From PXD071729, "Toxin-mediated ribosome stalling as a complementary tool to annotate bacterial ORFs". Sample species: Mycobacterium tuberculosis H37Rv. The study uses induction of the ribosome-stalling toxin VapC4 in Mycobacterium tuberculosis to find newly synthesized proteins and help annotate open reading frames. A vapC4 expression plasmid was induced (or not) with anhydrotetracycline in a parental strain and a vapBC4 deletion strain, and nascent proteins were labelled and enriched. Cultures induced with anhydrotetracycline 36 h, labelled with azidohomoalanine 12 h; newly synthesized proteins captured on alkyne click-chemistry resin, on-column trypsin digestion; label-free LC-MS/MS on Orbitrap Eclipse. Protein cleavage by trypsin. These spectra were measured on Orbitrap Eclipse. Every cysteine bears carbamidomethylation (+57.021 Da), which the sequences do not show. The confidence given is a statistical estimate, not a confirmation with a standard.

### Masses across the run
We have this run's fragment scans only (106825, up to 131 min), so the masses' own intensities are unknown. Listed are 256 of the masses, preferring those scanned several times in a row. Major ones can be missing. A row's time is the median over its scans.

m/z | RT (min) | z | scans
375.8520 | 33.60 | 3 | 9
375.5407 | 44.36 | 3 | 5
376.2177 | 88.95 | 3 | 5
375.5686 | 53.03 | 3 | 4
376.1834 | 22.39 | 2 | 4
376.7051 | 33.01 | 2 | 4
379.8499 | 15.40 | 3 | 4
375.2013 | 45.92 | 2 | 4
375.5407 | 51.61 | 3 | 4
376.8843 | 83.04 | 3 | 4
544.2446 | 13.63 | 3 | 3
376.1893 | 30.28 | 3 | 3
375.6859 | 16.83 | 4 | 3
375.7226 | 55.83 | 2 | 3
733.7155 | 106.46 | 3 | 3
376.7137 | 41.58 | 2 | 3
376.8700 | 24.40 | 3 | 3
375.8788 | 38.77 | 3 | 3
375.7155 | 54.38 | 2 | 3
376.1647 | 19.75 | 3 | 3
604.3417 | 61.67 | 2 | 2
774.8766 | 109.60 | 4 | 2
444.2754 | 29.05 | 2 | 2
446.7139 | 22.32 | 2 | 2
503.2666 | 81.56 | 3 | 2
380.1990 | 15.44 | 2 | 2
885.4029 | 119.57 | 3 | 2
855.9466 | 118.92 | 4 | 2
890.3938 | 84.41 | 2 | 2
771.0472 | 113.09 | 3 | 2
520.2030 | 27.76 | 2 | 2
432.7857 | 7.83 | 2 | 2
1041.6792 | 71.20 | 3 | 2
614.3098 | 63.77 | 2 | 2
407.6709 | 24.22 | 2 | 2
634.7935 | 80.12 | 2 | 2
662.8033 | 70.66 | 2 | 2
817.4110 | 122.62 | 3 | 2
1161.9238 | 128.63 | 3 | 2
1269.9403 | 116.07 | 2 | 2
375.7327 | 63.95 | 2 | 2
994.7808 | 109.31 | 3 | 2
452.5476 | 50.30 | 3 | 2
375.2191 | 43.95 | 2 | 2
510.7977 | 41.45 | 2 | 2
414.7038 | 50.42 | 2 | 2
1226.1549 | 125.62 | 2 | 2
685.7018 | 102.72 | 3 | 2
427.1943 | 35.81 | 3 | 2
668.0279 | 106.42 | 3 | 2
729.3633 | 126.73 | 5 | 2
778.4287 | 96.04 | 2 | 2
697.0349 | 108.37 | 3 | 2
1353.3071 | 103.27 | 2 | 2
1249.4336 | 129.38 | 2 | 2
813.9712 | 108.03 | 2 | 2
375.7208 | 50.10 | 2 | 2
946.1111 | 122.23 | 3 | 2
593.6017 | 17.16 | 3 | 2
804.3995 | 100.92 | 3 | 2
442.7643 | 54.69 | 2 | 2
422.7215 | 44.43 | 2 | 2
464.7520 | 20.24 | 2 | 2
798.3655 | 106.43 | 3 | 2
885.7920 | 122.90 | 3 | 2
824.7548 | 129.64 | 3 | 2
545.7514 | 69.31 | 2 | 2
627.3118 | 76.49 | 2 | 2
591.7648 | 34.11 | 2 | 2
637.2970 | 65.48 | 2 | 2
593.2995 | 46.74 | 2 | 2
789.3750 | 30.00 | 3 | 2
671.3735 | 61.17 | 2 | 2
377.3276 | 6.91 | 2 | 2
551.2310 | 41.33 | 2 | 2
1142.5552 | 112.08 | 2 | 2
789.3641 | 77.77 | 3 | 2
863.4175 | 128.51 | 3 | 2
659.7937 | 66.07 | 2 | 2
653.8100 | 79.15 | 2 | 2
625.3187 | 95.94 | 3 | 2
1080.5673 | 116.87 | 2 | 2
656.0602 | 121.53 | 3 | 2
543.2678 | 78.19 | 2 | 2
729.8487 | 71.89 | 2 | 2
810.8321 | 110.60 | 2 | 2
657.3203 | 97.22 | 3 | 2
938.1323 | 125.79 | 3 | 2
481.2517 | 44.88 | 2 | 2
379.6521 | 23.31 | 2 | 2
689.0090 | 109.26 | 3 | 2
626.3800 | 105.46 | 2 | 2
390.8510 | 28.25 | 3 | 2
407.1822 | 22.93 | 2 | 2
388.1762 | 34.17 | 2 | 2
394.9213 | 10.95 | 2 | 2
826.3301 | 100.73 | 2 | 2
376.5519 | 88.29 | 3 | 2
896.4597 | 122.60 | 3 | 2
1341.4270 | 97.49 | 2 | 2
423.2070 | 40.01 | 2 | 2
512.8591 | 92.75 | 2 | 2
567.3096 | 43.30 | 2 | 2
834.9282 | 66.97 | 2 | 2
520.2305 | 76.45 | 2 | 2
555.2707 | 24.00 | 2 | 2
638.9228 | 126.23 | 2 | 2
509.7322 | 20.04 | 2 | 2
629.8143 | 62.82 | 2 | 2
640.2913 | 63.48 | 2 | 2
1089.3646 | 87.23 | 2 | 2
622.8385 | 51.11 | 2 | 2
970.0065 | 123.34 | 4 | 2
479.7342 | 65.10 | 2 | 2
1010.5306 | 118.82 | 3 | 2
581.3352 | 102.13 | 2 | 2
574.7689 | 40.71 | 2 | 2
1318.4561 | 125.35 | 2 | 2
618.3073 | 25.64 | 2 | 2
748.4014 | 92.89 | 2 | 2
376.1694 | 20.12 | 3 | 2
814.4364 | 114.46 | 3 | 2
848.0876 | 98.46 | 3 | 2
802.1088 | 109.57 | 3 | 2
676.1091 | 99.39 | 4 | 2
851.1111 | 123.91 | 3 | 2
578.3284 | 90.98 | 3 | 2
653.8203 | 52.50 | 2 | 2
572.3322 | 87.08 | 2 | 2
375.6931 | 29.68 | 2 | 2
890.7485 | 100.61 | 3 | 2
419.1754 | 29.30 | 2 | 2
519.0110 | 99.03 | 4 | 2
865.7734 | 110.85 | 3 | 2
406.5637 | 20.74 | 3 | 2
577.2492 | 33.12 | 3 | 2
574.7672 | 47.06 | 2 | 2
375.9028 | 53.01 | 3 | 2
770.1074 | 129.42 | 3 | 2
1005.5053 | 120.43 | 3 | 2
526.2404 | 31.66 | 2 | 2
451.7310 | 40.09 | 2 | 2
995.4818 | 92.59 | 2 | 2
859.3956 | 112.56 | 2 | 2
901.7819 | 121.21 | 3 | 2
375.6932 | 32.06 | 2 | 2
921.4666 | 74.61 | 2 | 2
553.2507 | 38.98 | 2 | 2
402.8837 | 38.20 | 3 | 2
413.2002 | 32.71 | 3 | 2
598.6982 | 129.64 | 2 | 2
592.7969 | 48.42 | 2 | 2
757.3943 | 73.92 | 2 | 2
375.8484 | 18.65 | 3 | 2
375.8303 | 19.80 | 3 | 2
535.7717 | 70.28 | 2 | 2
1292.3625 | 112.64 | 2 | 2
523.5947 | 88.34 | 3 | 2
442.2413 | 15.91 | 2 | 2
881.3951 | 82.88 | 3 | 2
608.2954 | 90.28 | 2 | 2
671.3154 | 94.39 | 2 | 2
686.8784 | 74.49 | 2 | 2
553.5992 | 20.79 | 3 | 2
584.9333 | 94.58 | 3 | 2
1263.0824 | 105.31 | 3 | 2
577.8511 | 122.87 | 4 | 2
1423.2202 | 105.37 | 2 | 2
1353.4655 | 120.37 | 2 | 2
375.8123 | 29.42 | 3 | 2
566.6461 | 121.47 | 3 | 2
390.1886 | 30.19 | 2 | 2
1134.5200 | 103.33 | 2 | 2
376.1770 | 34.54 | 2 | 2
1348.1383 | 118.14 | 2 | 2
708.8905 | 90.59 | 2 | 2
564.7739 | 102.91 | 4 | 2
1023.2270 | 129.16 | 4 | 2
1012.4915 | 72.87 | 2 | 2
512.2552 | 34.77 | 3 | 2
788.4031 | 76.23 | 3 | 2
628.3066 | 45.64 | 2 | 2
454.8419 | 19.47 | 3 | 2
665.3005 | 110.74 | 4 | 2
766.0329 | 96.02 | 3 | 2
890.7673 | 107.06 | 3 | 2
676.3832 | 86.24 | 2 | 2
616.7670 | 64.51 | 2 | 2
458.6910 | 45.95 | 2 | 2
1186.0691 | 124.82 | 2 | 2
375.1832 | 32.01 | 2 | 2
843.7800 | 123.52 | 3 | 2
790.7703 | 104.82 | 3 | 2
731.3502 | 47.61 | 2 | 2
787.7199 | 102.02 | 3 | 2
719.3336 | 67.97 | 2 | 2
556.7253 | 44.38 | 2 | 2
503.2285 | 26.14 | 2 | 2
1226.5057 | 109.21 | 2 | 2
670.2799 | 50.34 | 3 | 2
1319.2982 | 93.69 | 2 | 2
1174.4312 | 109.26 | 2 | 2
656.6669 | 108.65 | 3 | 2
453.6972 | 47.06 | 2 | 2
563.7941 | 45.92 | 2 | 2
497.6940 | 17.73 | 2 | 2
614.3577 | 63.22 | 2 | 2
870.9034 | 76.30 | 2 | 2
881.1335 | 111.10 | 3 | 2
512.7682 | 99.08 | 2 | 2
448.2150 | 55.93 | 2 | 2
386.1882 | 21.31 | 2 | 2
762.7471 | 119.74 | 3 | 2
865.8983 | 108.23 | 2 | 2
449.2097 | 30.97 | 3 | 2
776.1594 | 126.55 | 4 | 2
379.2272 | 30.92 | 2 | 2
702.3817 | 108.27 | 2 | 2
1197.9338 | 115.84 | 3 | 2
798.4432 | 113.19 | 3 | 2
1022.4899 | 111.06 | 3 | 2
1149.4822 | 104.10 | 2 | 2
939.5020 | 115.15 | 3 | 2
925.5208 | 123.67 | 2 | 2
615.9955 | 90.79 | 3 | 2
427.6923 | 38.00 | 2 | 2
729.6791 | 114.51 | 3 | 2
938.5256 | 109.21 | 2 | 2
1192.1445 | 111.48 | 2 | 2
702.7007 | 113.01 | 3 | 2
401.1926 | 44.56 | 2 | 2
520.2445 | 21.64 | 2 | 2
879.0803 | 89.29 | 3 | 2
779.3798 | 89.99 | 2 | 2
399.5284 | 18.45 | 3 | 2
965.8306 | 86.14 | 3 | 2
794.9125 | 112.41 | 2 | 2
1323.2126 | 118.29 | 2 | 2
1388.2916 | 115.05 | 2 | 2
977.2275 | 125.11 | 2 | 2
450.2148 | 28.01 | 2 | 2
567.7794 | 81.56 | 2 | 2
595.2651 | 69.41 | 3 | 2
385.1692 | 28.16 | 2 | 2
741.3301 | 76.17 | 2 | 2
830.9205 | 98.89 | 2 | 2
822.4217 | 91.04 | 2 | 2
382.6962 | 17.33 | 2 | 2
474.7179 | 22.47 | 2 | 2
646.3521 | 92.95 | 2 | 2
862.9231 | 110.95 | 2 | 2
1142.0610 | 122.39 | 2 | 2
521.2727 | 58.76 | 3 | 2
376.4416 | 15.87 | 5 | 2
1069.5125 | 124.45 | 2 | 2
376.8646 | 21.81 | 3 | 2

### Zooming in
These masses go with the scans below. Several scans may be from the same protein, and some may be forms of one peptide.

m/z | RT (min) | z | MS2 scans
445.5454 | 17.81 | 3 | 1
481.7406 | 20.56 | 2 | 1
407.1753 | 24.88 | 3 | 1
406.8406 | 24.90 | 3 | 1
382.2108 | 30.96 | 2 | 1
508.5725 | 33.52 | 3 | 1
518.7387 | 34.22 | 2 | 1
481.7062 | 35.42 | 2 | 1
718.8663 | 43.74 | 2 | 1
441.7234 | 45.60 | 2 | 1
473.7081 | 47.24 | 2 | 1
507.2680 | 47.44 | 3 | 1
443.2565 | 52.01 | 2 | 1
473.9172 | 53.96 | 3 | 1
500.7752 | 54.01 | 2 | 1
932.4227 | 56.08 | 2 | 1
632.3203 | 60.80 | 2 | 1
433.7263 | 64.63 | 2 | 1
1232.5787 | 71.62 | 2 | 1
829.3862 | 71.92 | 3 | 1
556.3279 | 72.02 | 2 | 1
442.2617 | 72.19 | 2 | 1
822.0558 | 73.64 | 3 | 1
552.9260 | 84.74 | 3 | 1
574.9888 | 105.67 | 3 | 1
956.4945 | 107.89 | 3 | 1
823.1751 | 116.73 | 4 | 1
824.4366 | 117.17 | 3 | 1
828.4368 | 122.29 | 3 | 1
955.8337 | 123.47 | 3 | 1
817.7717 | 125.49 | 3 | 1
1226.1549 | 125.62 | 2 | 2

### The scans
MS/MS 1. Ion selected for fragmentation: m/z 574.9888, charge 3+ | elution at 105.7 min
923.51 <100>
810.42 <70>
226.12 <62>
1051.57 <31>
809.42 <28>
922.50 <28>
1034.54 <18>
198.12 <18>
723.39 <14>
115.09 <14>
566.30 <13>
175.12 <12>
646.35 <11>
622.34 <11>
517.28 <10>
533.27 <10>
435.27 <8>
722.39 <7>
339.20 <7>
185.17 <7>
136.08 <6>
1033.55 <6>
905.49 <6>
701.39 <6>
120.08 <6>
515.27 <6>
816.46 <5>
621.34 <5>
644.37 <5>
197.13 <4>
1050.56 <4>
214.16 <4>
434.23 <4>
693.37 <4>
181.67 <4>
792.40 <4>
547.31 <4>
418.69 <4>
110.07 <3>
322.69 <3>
Explained peaks: 110.07 = immonium H, 175.12 = y1, 214.16 = a2, 533.27 = y4, 646.35 = y5, 693.37 = b7, 816.46 = y7
Leading candidate: QLHSLGGLTGLLEQTR
Confidence: high, 90%
Other possibilities: n/a
From: Uncharacterized protein Rv0048c (Rv0048c, P9WM87) (or a close relative)

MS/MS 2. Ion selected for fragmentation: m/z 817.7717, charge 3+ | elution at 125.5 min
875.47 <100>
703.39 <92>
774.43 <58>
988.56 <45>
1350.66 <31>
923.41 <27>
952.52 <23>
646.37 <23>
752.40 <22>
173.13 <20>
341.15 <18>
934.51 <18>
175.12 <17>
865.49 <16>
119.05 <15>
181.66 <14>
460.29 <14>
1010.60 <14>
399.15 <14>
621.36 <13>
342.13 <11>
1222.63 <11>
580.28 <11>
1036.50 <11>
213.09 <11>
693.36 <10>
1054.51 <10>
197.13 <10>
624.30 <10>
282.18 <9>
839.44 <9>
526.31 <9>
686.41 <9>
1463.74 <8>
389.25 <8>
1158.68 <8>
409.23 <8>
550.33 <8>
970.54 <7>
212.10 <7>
Explained peaks: 175.12 = y1, 213.09 = internal PD, 282.18 = internal PLA, 342.13 = internal PDE, 389.25 = y3, 399.15 = internal PDEG, 460.29 = y4, 526.31 = internal PLAML, 550.33 = b5, 621.36 = b6, 646.37 = y5, 693.36 = y13-17^2+, 703.39 = y6, 752.40 = b7, 774.43 = y7, 865.49 = b8, 875.47 = y8, 934.51 = b9-18, 952.52 = b9, 970.54 = y9-18, 988.56 = y9, 1158.68 = y11, 1350.66 = b13, 1463.74 = b14
Leading candidate: LPEPLAMLSPDEGLLTAGWATLR
Confidence: very high, 99%
Other possibilities: n/a
From: Alkyl hydroperoxide reductase Rv2159c (Rv2159c, O06218)

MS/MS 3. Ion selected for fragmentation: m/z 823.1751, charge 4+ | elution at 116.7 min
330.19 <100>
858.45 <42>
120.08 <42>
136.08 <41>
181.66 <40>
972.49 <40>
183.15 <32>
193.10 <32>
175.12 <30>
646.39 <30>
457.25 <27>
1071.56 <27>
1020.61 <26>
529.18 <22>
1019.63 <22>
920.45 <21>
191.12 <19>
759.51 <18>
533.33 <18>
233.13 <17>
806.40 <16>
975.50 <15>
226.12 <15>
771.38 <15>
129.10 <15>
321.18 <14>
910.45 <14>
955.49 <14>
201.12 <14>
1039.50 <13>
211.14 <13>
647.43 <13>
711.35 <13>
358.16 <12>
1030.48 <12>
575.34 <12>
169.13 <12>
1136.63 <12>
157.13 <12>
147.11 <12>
Explained peaks: none made
Leading candidate: no confident match

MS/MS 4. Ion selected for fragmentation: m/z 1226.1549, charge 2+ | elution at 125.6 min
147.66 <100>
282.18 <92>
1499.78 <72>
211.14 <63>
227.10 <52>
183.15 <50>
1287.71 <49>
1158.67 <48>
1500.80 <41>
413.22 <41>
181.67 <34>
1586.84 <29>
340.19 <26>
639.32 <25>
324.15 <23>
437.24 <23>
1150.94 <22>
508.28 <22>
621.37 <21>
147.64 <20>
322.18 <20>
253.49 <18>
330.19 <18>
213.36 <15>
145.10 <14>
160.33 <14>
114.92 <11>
Explained peaks: 183.15 = a2, 211.14 = b2, 227.10 = internal PE, 282.18 = internal PLA, 322.18 = b3-18, 324.15 = internal PEP, 340.19 = b3, 413.22 = internal PLAM, 437.24 = b4, 508.28 = internal PEPLA, 621.37 = b6, 639.32 = internal PEPLAM, 1158.67 = y11, 1287.71 = y12, 1499.78 = y14, 1586.84 = y15
Leading candidate: LPEPLAMLSPDEGLLTAGWATLR
Confidence: high, 90%
Other possibilities: n/a
From: Alkyl hydroperoxide reductase Rv2159c (Rv2159c, O06218)

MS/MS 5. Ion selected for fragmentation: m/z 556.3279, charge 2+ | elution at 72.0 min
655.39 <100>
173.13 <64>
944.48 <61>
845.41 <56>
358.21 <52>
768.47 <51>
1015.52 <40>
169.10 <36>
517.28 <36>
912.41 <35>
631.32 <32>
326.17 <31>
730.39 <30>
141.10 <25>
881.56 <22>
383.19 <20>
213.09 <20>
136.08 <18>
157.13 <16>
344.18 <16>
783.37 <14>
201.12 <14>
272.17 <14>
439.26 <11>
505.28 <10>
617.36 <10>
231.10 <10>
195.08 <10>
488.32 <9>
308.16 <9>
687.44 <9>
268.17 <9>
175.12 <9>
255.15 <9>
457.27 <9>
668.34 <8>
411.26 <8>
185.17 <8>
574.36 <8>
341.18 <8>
Explained peaks: 175.12 = y1, 213.09 = b2-18, 231.10 = b2, 255.15 = y2-17, 272.17 = y2, 326.17 = b3-18, 344.18 = b3, 439.26 = b4-18, 457.27 = b4, 655.39 = y6, 768.47 = y7, 881.56 = y8
Leading candidate: ETLLVGQVPR
Confidence: very high, 99%
Other possibilities: n/a
From: Alkyl hydroperoxide reductase Rv2159c (Rv2159c, O06218)

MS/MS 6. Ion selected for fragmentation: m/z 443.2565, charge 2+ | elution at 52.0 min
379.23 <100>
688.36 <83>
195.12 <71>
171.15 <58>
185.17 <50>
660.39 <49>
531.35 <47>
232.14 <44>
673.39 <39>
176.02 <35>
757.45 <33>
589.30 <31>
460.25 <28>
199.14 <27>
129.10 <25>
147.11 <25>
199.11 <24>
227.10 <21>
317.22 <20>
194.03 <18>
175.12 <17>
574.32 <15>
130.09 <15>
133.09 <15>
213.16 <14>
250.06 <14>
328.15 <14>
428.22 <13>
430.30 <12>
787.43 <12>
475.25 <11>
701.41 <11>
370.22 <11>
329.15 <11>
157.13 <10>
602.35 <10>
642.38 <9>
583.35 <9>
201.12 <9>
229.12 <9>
Explained peaks: 129.10 = y1-18, 130.09 = y1-17, 147.11 = y1, 317.22 = y3, 328.15 = internal PET, 370.22 = y7-18^2+, 379.23 = y7^2+, 430.30 = y4, 531.35 = y5, 642.38 = y6-18, 660.39 = y6, 757.45 = y7
Leading candidate: GAPETLGLK
Confidence: very high, 99%
Other possibilities: n/a
From: Uncharacterized protein Rv0048c (Rv0048c, P9WM87) (or a close relative)
Probable second peptide in the scan: VVVEIDGR [z=2] - 175.12 = y1, 199.14 = b2, 232.14 = y2, 460.25 = y4, 589.30 = y5, 688.36 = y6, 787.43 = y7

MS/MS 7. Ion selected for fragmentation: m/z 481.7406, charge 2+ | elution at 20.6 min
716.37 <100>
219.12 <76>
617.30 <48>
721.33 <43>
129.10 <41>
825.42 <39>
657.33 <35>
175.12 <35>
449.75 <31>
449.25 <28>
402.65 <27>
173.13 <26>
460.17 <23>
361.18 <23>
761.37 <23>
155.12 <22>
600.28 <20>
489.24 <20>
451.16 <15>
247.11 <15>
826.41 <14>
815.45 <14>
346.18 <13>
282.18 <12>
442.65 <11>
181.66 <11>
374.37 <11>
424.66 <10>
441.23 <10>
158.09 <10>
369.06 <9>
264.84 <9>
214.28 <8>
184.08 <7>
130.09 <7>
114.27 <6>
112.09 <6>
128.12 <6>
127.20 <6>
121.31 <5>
Explained peaks: 112.09 = immonium R-17, 158.09 = y1-17, 175.12 = y1, 219.12 = a2, 247.11 = b2, 282.18 = b3-64, 346.18 = b3, 361.18 = y3, 489.24 = y4, 600.28 = y5-17, 617.30 = y5, 716.37 = y6, 815.45 = y7
Leading candidate: M[+15.9949]VVQQADR
Confidence: very high, 99%
Other possibilities: n/a
From: UPF0749 protein Rv1825 (Rv1825, P9WFG3)

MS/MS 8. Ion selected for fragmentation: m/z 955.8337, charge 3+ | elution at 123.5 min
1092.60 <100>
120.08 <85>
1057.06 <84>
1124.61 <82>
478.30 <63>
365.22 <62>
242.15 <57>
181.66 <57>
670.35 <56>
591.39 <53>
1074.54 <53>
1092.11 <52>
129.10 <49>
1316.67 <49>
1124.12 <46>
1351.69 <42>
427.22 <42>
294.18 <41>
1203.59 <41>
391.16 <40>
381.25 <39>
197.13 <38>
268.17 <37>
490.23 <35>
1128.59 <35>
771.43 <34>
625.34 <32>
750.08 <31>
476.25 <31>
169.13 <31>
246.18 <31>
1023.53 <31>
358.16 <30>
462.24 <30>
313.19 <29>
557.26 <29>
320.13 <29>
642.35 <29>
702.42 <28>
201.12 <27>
Explained peaks: 120.08 = immonium F, 391.16 = b4, 462.24 = a5, 490.23 = b5, 771.43 = y7-64, 1023.53 = y9-64, 1092.11 = y21-64^2+, 1092.60 = y21-64^2+ iso1, 1124.12 = y21^2+, 1124.61 = y21^2+ iso1, 1351.69 = y13-64
Leading candidate: ADFGVEPPVALILQGASLHDLTADLM[+15.9949]R
Confidence: low, 60%
Other possibilities: n/a
From: Phenolphthiocerol/phthiocerol polyketide synthase subunit D (ppsD, P9WQE3), if the peptide is right

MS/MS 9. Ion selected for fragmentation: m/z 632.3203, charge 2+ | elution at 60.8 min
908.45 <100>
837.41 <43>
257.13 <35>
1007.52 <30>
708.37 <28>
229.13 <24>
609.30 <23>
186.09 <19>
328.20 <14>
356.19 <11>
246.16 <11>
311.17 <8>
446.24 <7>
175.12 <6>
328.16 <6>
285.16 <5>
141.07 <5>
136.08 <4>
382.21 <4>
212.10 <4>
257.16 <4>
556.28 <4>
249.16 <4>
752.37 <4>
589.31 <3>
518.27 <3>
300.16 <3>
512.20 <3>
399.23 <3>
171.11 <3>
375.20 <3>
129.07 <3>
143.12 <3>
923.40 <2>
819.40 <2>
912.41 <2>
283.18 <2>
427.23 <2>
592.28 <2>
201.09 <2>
Explained peaks: 129.07 = b2, 136.08 = immonium Y, 143.12 = internal AV-28, 171.11 = internal AV, 175.12 = y1, 186.09 = b3, 201.09 = internal AE, 229.13 = y2-17, 246.16 = y2, 257.13 = b4, 285.16 = internal GGAV, 328.20 = a5, 356.19 = b5, 375.20 = y3, 399.23 = a6, 427.23 = b6, 446.24 = y4, 556.28 = b7, 592.28 = y5-17, 609.30 = y5, 708.37 = y6, 819.40 = y7-18, 837.41 = y7, 908.45 = y8, 1007.52 = y9
Leading candidate: AGGAVAEVYAEAR
Confidence: very high, 99%
Other possibilities: n/a
From: Alkyl hydroperoxide reductase Rv2159c (Rv2159c, O06218)

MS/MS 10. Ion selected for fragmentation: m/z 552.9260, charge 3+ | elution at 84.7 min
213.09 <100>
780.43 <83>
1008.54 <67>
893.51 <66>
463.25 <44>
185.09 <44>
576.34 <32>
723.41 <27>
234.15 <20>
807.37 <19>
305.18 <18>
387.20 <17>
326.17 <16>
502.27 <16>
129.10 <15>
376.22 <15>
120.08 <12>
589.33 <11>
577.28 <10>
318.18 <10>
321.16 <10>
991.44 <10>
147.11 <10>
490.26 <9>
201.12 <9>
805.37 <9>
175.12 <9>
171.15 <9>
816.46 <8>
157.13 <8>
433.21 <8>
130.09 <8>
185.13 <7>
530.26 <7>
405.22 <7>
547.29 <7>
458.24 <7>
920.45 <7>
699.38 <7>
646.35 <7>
Explained peaks: 171.15 = a2, 175.12 = y1, 577.28 = y5, 805.37 = y7, 991.44 = y9
Leading candidate: VVGSWHGEPMPMSSR
Confidence: high, 90%
Other possibilities: n/a
From: Alkyl hydroperoxide reductase Rv2159c (Rv2159c, O06218)

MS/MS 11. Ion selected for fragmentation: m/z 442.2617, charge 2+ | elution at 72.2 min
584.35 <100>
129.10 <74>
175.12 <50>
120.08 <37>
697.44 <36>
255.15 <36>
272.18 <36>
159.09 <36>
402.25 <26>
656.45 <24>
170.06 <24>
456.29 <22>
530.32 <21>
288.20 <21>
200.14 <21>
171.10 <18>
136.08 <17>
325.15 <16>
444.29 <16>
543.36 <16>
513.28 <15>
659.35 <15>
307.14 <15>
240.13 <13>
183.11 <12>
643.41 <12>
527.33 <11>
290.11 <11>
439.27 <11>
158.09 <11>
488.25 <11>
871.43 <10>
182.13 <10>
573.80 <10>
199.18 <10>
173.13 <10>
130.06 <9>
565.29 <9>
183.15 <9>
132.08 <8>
Explained peaks: 158.09 = y1-17, 159.09 = immonium W, 175.12 = y1, 272.18 = a2, 439.27 = y4-17, 456.29 = y4, 527.33 = y5, 584.35 = y6, 697.44 = y7
Leading candidate: WLGAPLAR
Confidence: very high, 99%
Other possibilities: n/a
From: Uncharacterized protein Rv0048c (Rv0048c, P9WM87) (or a close relative)

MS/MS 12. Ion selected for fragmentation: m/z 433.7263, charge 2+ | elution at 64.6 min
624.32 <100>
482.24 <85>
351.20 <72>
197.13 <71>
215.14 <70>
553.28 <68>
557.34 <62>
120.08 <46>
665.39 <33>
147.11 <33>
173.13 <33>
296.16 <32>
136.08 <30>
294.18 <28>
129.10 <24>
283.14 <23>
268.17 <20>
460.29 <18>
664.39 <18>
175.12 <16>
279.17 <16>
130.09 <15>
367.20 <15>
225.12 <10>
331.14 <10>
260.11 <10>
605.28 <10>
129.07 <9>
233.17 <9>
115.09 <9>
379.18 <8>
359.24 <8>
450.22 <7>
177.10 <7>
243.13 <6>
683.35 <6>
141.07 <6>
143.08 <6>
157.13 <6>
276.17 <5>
Explained peaks: 115.09 = internal AA-28, 120.08 = immonium F, 129.10 = y1-18, 130.09 = y1-17, 143.08 = internal AA, 147.11 = y1, 215.14 = a2, 225.12 = b2-18, 243.13 = b2, 260.11 = internal AMG, 276.17 = y2-18, 294.18 = y2, 296.16 = b3-18, 331.14 = internal AAMG, 351.20 = y3, 367.20 = b4-18, 482.24 = y4, 553.28 = y5, 624.32 = y6
Leading candidate: ELAAMGFK
Confidence: very high, 99%
Other possibilities: n/a
From: Isocitrate lyase (icl, P9WKK7)

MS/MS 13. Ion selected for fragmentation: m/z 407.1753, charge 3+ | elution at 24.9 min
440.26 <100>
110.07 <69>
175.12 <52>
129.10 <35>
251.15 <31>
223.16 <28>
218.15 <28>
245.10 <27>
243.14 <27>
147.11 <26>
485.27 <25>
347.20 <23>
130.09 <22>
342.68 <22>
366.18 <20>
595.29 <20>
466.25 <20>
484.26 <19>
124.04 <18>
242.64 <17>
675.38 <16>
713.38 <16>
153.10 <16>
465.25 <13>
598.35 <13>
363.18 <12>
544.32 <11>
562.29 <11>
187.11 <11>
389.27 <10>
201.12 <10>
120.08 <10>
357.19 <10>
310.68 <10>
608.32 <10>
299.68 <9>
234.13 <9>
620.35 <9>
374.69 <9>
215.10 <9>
Explained peaks: none made
Leading candidate: no reliable match

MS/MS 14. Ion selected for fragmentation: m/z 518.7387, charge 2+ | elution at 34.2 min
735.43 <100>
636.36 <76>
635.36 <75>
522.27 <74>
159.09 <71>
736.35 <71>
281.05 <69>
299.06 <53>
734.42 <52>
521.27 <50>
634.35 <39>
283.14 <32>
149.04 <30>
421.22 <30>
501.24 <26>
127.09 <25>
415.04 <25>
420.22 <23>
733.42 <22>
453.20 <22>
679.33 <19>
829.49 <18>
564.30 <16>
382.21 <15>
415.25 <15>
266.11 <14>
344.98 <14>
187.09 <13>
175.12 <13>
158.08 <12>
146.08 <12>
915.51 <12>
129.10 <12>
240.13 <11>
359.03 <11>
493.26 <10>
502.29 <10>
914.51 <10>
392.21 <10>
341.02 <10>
Explained peaks: 129.10 = y1-18, 159.09 = immonium W, 392.21 = y4, 453.20 = y9-17^2+, 493.26 = y5, 564.30 = y6, 679.33 = y7, 736.35 = y8
Leading candidate: GGWGDATSSAK
Confidence: very high, 99%
Other possibilities: n/a
From: Uncharacterized protein Rv0048c (Rv0048c, P9WM87) (or a close relative)

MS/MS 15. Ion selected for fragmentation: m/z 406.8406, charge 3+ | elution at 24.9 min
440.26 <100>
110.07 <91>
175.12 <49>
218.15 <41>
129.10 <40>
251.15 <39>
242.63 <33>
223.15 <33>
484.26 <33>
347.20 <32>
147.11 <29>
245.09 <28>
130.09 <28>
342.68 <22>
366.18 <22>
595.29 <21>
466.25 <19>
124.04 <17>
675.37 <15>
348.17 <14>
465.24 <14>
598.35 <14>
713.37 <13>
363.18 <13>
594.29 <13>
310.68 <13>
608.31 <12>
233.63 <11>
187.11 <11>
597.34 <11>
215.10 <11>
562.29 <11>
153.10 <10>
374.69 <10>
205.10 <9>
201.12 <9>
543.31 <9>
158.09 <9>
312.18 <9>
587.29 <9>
Explained peaks: 110.07 = immonium H, 158.09 = y1-17, 175.12 = y1, 312.18 = y2
Leading candidate: DGELSM[+15.9949]EEHR
Confidence: low, 60%
Other possibilities: n/a
From: Uncharacterized protein Rv0048c (Rv0048c, P9WM87) (or a close relative), if the peptide is right

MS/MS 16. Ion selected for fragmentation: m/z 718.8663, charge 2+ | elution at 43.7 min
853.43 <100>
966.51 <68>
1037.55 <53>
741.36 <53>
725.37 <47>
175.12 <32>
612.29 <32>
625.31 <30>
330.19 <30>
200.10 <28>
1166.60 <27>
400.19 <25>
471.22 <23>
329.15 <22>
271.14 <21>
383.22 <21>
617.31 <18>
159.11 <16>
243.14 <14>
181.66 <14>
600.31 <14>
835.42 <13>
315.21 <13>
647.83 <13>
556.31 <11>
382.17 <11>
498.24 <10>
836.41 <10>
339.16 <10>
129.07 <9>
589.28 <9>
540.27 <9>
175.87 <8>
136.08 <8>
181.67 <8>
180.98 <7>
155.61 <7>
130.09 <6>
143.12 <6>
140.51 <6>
Explained peaks: 129.07 = internal AG, 175.12 = y1, 200.10 = b3, 243.14 = a4, 271.14 = b4, 329.15 = internal AGAE, 382.17 = b5-18, 383.22 = y3, 400.19 = b5, 471.22 = b6, 498.24 = y4, 612.29 = y5, 647.83 = y12^2+, 725.37 = y6, 835.42 = y7-18, 836.41 = y7-17, 853.43 = y7, 966.51 = y8, 1037.55 = y9, 1166.60 = y10
Leading candidate: AAGAEAIQINDAHR
Confidence: very high, 99%
Other possibilities: n/a
From: UPF0749 protein Rv1825 (Rv1825, P9WFG3)

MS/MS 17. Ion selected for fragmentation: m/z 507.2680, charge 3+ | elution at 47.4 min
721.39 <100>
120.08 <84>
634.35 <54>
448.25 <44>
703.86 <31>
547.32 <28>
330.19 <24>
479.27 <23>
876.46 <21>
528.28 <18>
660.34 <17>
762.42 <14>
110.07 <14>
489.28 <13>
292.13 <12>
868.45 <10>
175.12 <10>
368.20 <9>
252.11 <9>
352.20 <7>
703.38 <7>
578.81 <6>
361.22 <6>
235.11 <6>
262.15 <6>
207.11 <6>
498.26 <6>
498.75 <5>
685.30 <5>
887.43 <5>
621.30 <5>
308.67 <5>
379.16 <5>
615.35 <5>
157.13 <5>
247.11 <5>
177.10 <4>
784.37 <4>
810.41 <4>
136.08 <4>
Explained peaks: 136.08 = immonium Y, 175.12 = y1, 528.28 = y8^2+, 578.81 = y9^2+, 660.34 = y10^2+, 703.86 = y11^2+
Leading candidate: ISYTPQQEELRR
Confidence: high, 90%
Other possibilities: n/a

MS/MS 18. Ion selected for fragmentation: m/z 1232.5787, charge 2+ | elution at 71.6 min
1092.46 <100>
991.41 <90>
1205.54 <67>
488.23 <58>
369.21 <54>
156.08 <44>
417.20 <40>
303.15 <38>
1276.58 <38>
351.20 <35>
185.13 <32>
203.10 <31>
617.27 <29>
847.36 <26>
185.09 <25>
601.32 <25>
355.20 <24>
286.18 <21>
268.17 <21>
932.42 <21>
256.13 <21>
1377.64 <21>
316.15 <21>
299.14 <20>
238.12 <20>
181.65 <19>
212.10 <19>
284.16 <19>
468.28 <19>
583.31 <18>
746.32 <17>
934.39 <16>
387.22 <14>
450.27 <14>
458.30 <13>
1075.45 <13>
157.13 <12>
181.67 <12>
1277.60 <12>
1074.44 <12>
Explained peaks: 156.08 = y1, 157.13 = a2, 185.09 = internal TT-18, 185.13 = b2, 203.10 = internal TT, 212.10 = internal PN, 268.17 = b3-18, 286.18 = b3, 299.14 = internal PNS, 303.15 = y2, 316.15 = internal TVD, 369.21 = b4-18, 387.22 = b4, 417.20 = internal TTVD, 468.28 = b5-18, 488.23 = y4, 583.31 = b6-18, 601.32 = b6, 617.27 = y5, 746.32 = y6, 847.36 = y7, 932.42 = y18^2+, 934.39 = y8, 991.41 = y9, 1074.44 = y10-18, 1075.45 = y10-17, 1092.46 = y10, 1205.54 = y11, 1276.58 = y12, 1377.64 = y13
Leading candidate: IATTVDPNSSTTALTGSTEEGQFH
Confidence: very high, 99%
Other possibilities: n/a
From: Isocitrate lyase (icl, P9WKK7)

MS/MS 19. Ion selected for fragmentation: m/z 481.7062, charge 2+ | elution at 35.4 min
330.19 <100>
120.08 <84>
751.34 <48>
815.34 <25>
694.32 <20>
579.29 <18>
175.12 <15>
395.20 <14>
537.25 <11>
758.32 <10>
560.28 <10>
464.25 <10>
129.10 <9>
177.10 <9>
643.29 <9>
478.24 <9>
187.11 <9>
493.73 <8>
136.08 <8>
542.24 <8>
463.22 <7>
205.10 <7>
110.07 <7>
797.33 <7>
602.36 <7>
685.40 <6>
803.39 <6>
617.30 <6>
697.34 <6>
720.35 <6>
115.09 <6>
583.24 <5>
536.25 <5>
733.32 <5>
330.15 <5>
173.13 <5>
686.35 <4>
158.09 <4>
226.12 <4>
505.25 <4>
Explained peaks: 120.08 = immonium F, 136.08 = immonium Y, 158.09 = y1-17, 175.12 = y1, 177.10 = a2, 205.10 = b2, 395.20 = y3, 478.24 = y4-64, 542.24 = y4, 579.29 = y5-64, 643.29 = y5, 694.32 = y6-64, 751.34 = y7-64, 758.32 = y6, 797.33 = y7-18, 815.34 = y7
Leading candidate: FGDTM[+15.9949]GYR
Confidence: very high, 99%
Other possibilities: n/a
From: Uncharacterized protein Rv0048c (Rv0048c, P9WM87) (or a close relative)

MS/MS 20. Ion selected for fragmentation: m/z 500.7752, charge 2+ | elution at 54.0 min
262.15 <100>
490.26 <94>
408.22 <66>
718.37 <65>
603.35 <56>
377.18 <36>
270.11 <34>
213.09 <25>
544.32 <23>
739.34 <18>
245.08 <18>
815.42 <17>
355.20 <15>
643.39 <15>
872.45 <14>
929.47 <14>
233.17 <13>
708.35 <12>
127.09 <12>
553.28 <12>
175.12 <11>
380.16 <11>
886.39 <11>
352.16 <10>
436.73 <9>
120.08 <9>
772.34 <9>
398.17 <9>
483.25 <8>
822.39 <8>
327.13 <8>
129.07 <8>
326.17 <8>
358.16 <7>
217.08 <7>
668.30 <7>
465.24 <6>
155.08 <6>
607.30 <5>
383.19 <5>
Explained peaks: 175.12 = y1, 217.08 = a2, 245.08 = b2, 358.16 = b3, 544.32 = y6, 643.39 = y7
Leading candidate: DELVAAAGVR
Confidence: high, 90%
Other possibilities: n/a
From: Sulfate adenylyltransferase subunit 2 (cysD, P9WIK1)
Probable second peptide in the scan: AGGPDILDSR [z=2] - 129.07 = b2, 262.15 = y2, 377.18 = y3, 398.17 = b5, 490.26 = y4, 603.35 = y5, 718.37 = y6, 815.42 = y7, 872.45 = y8, 929.47 = y9

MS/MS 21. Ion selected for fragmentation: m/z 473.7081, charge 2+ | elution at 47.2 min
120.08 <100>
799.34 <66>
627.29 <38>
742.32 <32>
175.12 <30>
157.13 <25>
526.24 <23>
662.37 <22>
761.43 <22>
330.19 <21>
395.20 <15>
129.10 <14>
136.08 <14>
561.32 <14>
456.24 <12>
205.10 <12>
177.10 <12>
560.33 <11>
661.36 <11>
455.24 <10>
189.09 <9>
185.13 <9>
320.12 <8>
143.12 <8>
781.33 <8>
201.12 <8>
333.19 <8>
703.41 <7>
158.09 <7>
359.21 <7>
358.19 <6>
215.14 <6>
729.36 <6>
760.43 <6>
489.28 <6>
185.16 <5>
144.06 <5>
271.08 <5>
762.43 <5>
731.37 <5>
Compared with scan 19, this peptide measures about 16.00 Da lighter. The peaks in common include that scan's b2, y1 and y3. Moved by the same mass: scan 19's y4 to 526.24, y5 to 627.29, y6 to 742.32, y7 to 799.34.
Explained peaks: 120.08 = immonium F, 136.08 = immonium Y, 158.09 = y1-17, 175.12 = y1, 177.10 = a2, 205.10 = b2, 320.12 = b3, 395.20 = y3, 526.24 = y4, 627.29 = y5, 742.32 = y6, 781.33 = y7-18, 799.34 = y7
Leading candidate: FGDTMGYR
Confidence: very high, 99%
Other possibilities: n/a
From: Uncharacterized protein Rv0048c (Rv0048c, P9WM87) (or a close relative)

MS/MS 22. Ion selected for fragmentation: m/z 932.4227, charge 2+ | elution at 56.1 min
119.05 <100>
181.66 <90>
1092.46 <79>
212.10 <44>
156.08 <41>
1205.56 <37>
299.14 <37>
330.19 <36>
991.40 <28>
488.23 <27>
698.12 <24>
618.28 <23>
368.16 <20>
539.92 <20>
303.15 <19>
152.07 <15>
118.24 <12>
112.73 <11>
Relative to scan 18, the neutral mass is about 600.31 Da lighter. The peaks in common include that scan's y1, y2, y4, y9, y10 and y11.
Explained peaks: 156.08 = y1, 212.10 = b2, 299.14 = b3, 303.15 = y2, 368.16 = b4-18, 488.23 = y4, 991.40 = y9, 1092.46 = y10, 1205.56 = y11
Leading candidate: PNSSTTALTGSTEEGQFH
Confidence: high, 90%
Other possibilities: n/a
From: Isocitrate lyase (icl, P9WKK7)

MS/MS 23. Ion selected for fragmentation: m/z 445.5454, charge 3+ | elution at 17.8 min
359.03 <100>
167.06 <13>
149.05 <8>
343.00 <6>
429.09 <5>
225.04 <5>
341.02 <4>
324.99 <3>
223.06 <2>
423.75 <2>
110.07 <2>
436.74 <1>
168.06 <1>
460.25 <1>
Explained peaks: 110.07 = immonium H, 460.25 = y4
Leading candidate: HSQADAGAHDAVR
Confidence: low, 60%
Other possibilities: n/a
From: UPF0749 protein Rv1825 (Rv1825, P9WFG3), if the peptide is right

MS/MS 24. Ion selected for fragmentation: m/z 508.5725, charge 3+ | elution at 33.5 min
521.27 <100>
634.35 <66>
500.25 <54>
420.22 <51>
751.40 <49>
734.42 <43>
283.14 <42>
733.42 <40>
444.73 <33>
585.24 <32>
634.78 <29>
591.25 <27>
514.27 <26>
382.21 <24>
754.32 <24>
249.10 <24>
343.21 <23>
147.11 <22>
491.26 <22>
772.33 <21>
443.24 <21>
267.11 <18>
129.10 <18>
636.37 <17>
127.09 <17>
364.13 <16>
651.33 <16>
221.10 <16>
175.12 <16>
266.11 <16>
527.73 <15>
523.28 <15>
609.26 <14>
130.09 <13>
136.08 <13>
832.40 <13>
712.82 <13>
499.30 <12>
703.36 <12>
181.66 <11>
Explained peaks: 129.10 = a2, 175.12 = y1, 443.24 = y5, 514.27 = y6, 527.73 = y10^2+, 585.24 = y11^2+, 634.78 = y12^2+, 651.33 = y7, 712.82 = y14^2+
Leading candidate: VGVVDCDQHAGGPGR
Confidence: very high, 99%
Other possibilities: n/a
From: Phenolphthiocerol/phthiocerol polyketide synthase subunit D (ppsD, P9WQE3)
Probable second peptide in the scan: EHDLNYVK [z=2] - 147.11 = y1, 267.11 = b2, 609.26 = b5, 636.37 = y5, 751.40 = y6, 772.33 = b6

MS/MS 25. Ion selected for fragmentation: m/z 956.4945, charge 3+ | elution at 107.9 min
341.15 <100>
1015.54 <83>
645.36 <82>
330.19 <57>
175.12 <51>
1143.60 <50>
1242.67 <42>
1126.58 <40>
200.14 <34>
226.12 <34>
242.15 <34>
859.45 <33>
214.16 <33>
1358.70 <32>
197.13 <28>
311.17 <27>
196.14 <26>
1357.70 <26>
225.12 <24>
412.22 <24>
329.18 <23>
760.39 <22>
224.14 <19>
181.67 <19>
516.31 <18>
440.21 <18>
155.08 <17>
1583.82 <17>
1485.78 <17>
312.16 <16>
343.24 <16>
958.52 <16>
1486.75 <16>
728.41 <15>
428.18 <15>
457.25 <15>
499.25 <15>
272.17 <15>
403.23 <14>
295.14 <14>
Explained peaks: none made
Leading candidate: unidentified
Part of the spectrum fits: QLSPGADVQGVVDELVER [z=2] - 175.12 = y1, 242.15 = b2, 329.18 = b3, 403.23 = y3, 516.31 = y4, 645.36 = y5, 760.39 = y6, 859.45 = y7, 958.52 = y8, 1015.54 = y9, 1143.60 = y10, 1242.67 = y11, 1357.70 = y12

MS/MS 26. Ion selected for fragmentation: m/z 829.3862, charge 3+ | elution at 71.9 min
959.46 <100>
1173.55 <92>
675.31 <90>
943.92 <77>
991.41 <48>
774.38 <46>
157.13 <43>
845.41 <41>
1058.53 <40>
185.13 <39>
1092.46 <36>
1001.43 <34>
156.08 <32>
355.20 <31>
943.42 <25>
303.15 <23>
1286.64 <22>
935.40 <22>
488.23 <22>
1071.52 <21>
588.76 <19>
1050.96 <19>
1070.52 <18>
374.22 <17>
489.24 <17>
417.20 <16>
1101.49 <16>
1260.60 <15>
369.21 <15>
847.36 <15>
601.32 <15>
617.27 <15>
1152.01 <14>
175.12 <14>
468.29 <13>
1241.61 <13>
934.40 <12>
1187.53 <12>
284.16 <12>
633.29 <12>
Explained peaks: none made
Leading candidate: not identified

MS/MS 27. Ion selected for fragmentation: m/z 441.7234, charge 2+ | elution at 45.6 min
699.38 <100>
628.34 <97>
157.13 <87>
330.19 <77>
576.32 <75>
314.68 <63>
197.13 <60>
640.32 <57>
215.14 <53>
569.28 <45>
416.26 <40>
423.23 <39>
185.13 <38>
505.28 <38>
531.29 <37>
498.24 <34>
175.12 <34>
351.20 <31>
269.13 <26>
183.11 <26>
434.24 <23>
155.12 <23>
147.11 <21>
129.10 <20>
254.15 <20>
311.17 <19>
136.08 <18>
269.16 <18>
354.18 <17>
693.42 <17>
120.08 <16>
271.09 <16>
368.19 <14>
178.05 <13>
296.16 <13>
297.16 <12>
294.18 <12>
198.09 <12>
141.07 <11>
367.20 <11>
Against scan 12, this peptide measures about 15.99 Da heavier. The peaks in common include scan 12's y1, y2 and y3. Shifted by that mass: that scan's y4 to 498.24, y5 to 569.28, y6 to 640.32.
Explained peaks: 120.08 = immonium F, 129.10 = y1-18, 147.11 = y1, 215.14 = a2, 294.18 = y2, 296.16 = b3-18, 351.20 = y3, 367.20 = b4-18, 434.24 = y4-64, 498.24 = y4, 505.28 = y5-64, 569.28 = y5, 576.32 = y6-64, 640.32 = y6
Leading candidate: ELAAM[+15.9949]GFK
Confidence: very high, 99%
Other possibilities: n/a
From: Isocitrate lyase (icl, P9WKK7)
Probable second peptide in the scan: AIAPDLQR [z=2] - 175.12 = y1, 185.13 = b2, 416.26 = y3, 531.29 = y4, 628.34 = y5, 699.38 = y6

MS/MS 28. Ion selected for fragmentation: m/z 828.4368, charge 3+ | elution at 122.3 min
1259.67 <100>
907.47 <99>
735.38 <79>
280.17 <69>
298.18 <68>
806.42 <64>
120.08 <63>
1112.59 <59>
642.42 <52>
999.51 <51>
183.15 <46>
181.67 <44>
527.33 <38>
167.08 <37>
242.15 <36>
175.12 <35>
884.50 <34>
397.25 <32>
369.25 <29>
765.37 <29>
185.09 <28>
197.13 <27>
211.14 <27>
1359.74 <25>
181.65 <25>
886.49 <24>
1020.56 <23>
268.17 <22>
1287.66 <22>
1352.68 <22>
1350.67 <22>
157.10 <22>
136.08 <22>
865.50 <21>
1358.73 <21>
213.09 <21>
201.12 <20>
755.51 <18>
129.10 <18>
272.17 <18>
Explained peaks: 175.12 = y1, 183.15 = a2, 211.14 = b2, 280.17 = internal LSP-18, 298.18 = internal LSP, 735.38 = y6, 806.42 = y7, 865.50 = b8, 907.47 = y8, 1020.56 = y9, 1350.67 = b13
Leading candidate: LPEPLAMLSPDEGLLTAGW[+31.9898]ATLR
Confidence: very low, 35%
Other possibilities: n/a
From: Alkyl hydroperoxide reductase Rv2159c (Rv2159c, O06218), if the peptide is right

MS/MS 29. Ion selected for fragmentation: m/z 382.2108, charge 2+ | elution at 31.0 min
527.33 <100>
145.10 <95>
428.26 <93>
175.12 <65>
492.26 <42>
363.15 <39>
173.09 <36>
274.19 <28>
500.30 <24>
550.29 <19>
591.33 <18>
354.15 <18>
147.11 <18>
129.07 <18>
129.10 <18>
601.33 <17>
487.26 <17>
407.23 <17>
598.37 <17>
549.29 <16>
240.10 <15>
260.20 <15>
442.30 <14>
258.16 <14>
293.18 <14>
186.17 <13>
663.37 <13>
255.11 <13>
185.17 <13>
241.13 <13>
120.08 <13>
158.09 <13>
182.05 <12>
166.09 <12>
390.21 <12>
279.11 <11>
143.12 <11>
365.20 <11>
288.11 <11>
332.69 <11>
Explained peaks: 145.10 = a2, 158.09 = y1-17, 173.09 = b2, 175.12 = y1, 258.16 = y2-64, 428.26 = y4-64, 492.26 = y4, 527.33 = y5-64, 591.33 = y5, 598.37 = y6-64
Leading candidate: TAVGIM[+15.9949]R
Confidence: high, 95%
Other possibilities: n/a
From: Uncharacterized protein Rv0048c (Rv0048c, P9WM87) (or a close relative)

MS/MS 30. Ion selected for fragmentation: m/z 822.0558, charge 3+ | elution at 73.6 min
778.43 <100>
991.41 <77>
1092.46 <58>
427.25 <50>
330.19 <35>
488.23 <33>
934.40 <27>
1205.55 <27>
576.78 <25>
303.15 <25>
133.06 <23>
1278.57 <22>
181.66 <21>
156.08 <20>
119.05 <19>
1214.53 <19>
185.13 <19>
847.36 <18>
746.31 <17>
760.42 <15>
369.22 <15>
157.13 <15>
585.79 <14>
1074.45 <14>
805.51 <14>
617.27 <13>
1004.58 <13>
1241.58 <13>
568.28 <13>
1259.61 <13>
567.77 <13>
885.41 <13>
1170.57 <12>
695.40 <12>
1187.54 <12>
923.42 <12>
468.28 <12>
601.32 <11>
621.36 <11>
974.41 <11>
The same neutral mass as scan 18, in a different charge state, but 2 min later. The peaks in common include scan 18's y4, y5, y6, y7, y8, y9, y10 and y11.
Explained peaks: 156.08 = y1, 157.13 = a2, 185.13 = b2, 303.15 = y2, 369.22 = b4-18, 468.28 = b5-18, 488.23 = y4, 601.32 = b6, 617.27 = y5, 746.31 = y6, 847.36 = y7, 923.42 = y18-18^2+, 934.40 = y8, 991.41 = y9, 1074.45 = y10-18, 1092.46 = y10, 1170.57 = b12-18, 1187.54 = y11-18, 1205.55 = y11, 1259.61 = b13
Leading candidate: IATTVDPNSSTTALTGSTEEGQFH
Confidence: very high, 99%
Other possibilities: n/a
From: Isocitrate lyase (icl, P9WKK7)

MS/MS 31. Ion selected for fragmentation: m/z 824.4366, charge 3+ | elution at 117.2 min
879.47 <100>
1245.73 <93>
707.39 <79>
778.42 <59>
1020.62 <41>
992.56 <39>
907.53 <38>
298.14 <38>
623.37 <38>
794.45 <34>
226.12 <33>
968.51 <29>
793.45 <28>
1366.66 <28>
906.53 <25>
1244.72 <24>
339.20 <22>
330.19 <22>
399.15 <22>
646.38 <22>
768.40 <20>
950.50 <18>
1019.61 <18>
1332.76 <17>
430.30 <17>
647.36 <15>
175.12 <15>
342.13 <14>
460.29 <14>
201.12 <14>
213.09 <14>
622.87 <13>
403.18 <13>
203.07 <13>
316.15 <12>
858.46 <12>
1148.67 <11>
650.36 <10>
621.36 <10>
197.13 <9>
Against scan 2, this peptide measures about 19.99 Da heavier. Recurring here: scan 2's b6, y1 and y4.
Explained peaks: 175.12 = y1, 342.13 = internal PDE, 399.15 = internal PDEG, 460.29 = y4, 621.36 = b6, 650.36 = y5, 707.39 = y6, 768.40 = b7, 778.42 = y7, 879.47 = y8, 950.50 = b9-18, 968.51 = b9, 992.56 = y9, 1366.66 = b13
Leading candidate: LPEPLAM[+15.9949]LSPDEGLLTAGW[+3.9949]ATLR
Confidence: high, 90%
Other possibilities: n/a
From: Alkyl hydroperoxide reductase Rv2159c (Rv2159c, O06218)

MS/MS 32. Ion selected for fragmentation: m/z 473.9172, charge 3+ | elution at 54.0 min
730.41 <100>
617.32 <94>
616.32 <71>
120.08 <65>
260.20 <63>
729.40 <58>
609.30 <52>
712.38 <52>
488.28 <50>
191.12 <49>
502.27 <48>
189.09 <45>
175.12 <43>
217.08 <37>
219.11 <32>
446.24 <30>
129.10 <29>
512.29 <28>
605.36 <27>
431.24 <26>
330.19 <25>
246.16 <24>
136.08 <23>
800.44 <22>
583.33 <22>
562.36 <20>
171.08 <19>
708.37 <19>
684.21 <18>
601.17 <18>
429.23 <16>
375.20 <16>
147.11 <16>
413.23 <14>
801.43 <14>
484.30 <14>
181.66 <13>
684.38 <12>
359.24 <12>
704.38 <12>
Against scan 9, this peptide measures about 156.10 Da heavier. The peaks in common include scan 9's y1, y2, y3, y4, y5 and y6. Shifted by that mass: that scan's b4 to 413.23 (b5 here), b5 to 512.29 (b6 here), b6 to 583.33 (b7 here), b7 to 712.38 (b8 here).
Explained peaks: 136.08 = immonium Y, 175.12 = y1, 246.16 = y2, 375.20 = y3, 413.23 = b5, 446.24 = y4, 484.30 = a6, 512.29 = b6, 583.33 = b7, 609.30 = y5, 684.38 = a8, 708.37 = y6, 712.38 = b8
Leading candidate: RAGGAVAEVYAEAR
Confidence: very high, 99%
Other possibilities: n/a
From: Alkyl hydroperoxide reductase Rv2159c (Rv2159c, O06218)
Probable second peptide in the scan: FALNAANAR [z=2] - 219.11 = b2, 431.24 = y4, 502.27 = y5, 616.32 = y6, 729.40 = y7, 800.44 = y8

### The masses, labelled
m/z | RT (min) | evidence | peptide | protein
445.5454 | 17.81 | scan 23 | HSQADAGAHDAVR (uncertain) | Rv1825, if the peptide is right
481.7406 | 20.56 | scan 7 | M[+15.9949]VVQQADR | Rv1825
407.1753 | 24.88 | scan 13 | unknown | -
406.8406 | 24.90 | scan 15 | DGELSM[+15.9949]EEHR (uncertain) | Rv0048c (or a close relative), if the peptide is right
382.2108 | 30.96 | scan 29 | TAVGIM[+15.9949]R | Rv0048c (or a close relative)
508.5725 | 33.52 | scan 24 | VGVVDCDQHAGGPGR | ppsD
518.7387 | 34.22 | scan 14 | GGWGDATSSAK | Rv0048c (or a close relative)
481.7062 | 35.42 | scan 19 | FGDTM[+15.9949]GYR | Rv0048c (or a close relative)
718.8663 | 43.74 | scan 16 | AAGAEAIQINDAHR | Rv1825
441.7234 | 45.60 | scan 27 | ELAAM[+15.9949]GFK | icl
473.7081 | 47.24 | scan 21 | FGDTMGYR | Rv0048c (or a close relative)
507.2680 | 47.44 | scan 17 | ISYTPQQEELRR | -
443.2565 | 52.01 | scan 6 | GAPETLGLK | Rv0048c (or a close relative)
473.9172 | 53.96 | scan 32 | RAGGAVAEVYAEAR | Rv2159c
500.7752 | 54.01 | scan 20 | DELVAAAGVR | cysD
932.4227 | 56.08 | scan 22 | PNSSTTALTGSTEEGQFH | icl
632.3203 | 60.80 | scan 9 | AGGAVAEVYAEAR | Rv2159c
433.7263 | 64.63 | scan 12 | ELAAMGFK | icl
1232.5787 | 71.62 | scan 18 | IATTVDPNSSTTALTGSTEEGQFH | icl
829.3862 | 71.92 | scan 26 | unknown | -
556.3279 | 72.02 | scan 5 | ETLLVGQVPR | Rv2159c
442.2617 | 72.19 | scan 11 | WLGAPLAR | Rv0048c (or a close relative)
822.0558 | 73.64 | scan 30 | IATTVDPNSSTTALTGSTEEGQFH | icl
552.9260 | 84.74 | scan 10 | VVGSWHGEPMPMSSR | Rv2159c
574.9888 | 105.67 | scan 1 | QLHSLGGLTGLLEQTR | Rv0048c (or a close relative)
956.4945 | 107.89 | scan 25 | unknown | -
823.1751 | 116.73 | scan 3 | unknown | -
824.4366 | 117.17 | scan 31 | LPEPLAM[+15.9949]LSPDEGLLTAGW[+3.9949]ATLR | Rv2159c
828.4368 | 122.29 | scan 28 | LPEPLAMLSPDEGLLTAGW[+31.9898]ATLR (only a guess) | Rv2159c, if the peptide is right
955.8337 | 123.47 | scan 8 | ADFGVEPPVALILQGASLHDLTADLM[+15.9949]R (uncertain) | ppsD, if the peptide is right
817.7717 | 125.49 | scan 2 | LPEPLAMLSPDEGLLTAGWATLR | Rv2159c
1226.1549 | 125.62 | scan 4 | LPEPLAMLSPDEGLLTAGWATLR | Rv2159c

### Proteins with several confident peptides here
- Scans 1, 6, 11, 14, 19, 21 and 29: 6 peptides of Uncharacterized protein Rv0048c (Rv0048c, P9WM87). These scans cover residues 4-11, 141-156, 159-166, 194-204 and 221-236 of its 289 residues. Each could also come from a close relative. Scan 15 may belong here too.
- Scans 2, 4, 5, 9, 10, 31 and 32: 5 peptides of Alkyl hydroperoxide reductase Rv2159c (Rv2159c, O06218). These scans cover residues 14-27, 33-65 and 248-262 of its 344 residues. Scan 28 may belong here too.
- Scans 7 and 16: 2 peptides of UPF0749 protein Rv1825 (Rv1825, P9WFG3). These scans cover residues 193-206 and 266-273 of its 292 residues. Scan 23 may belong here too.
- Scans 12, 18, 22, 27 and 30: 3 peptides of Isocitrate lyase (icl, P9WKK7). These scans cover residues 335-342 and 405-428 of its 428 residues.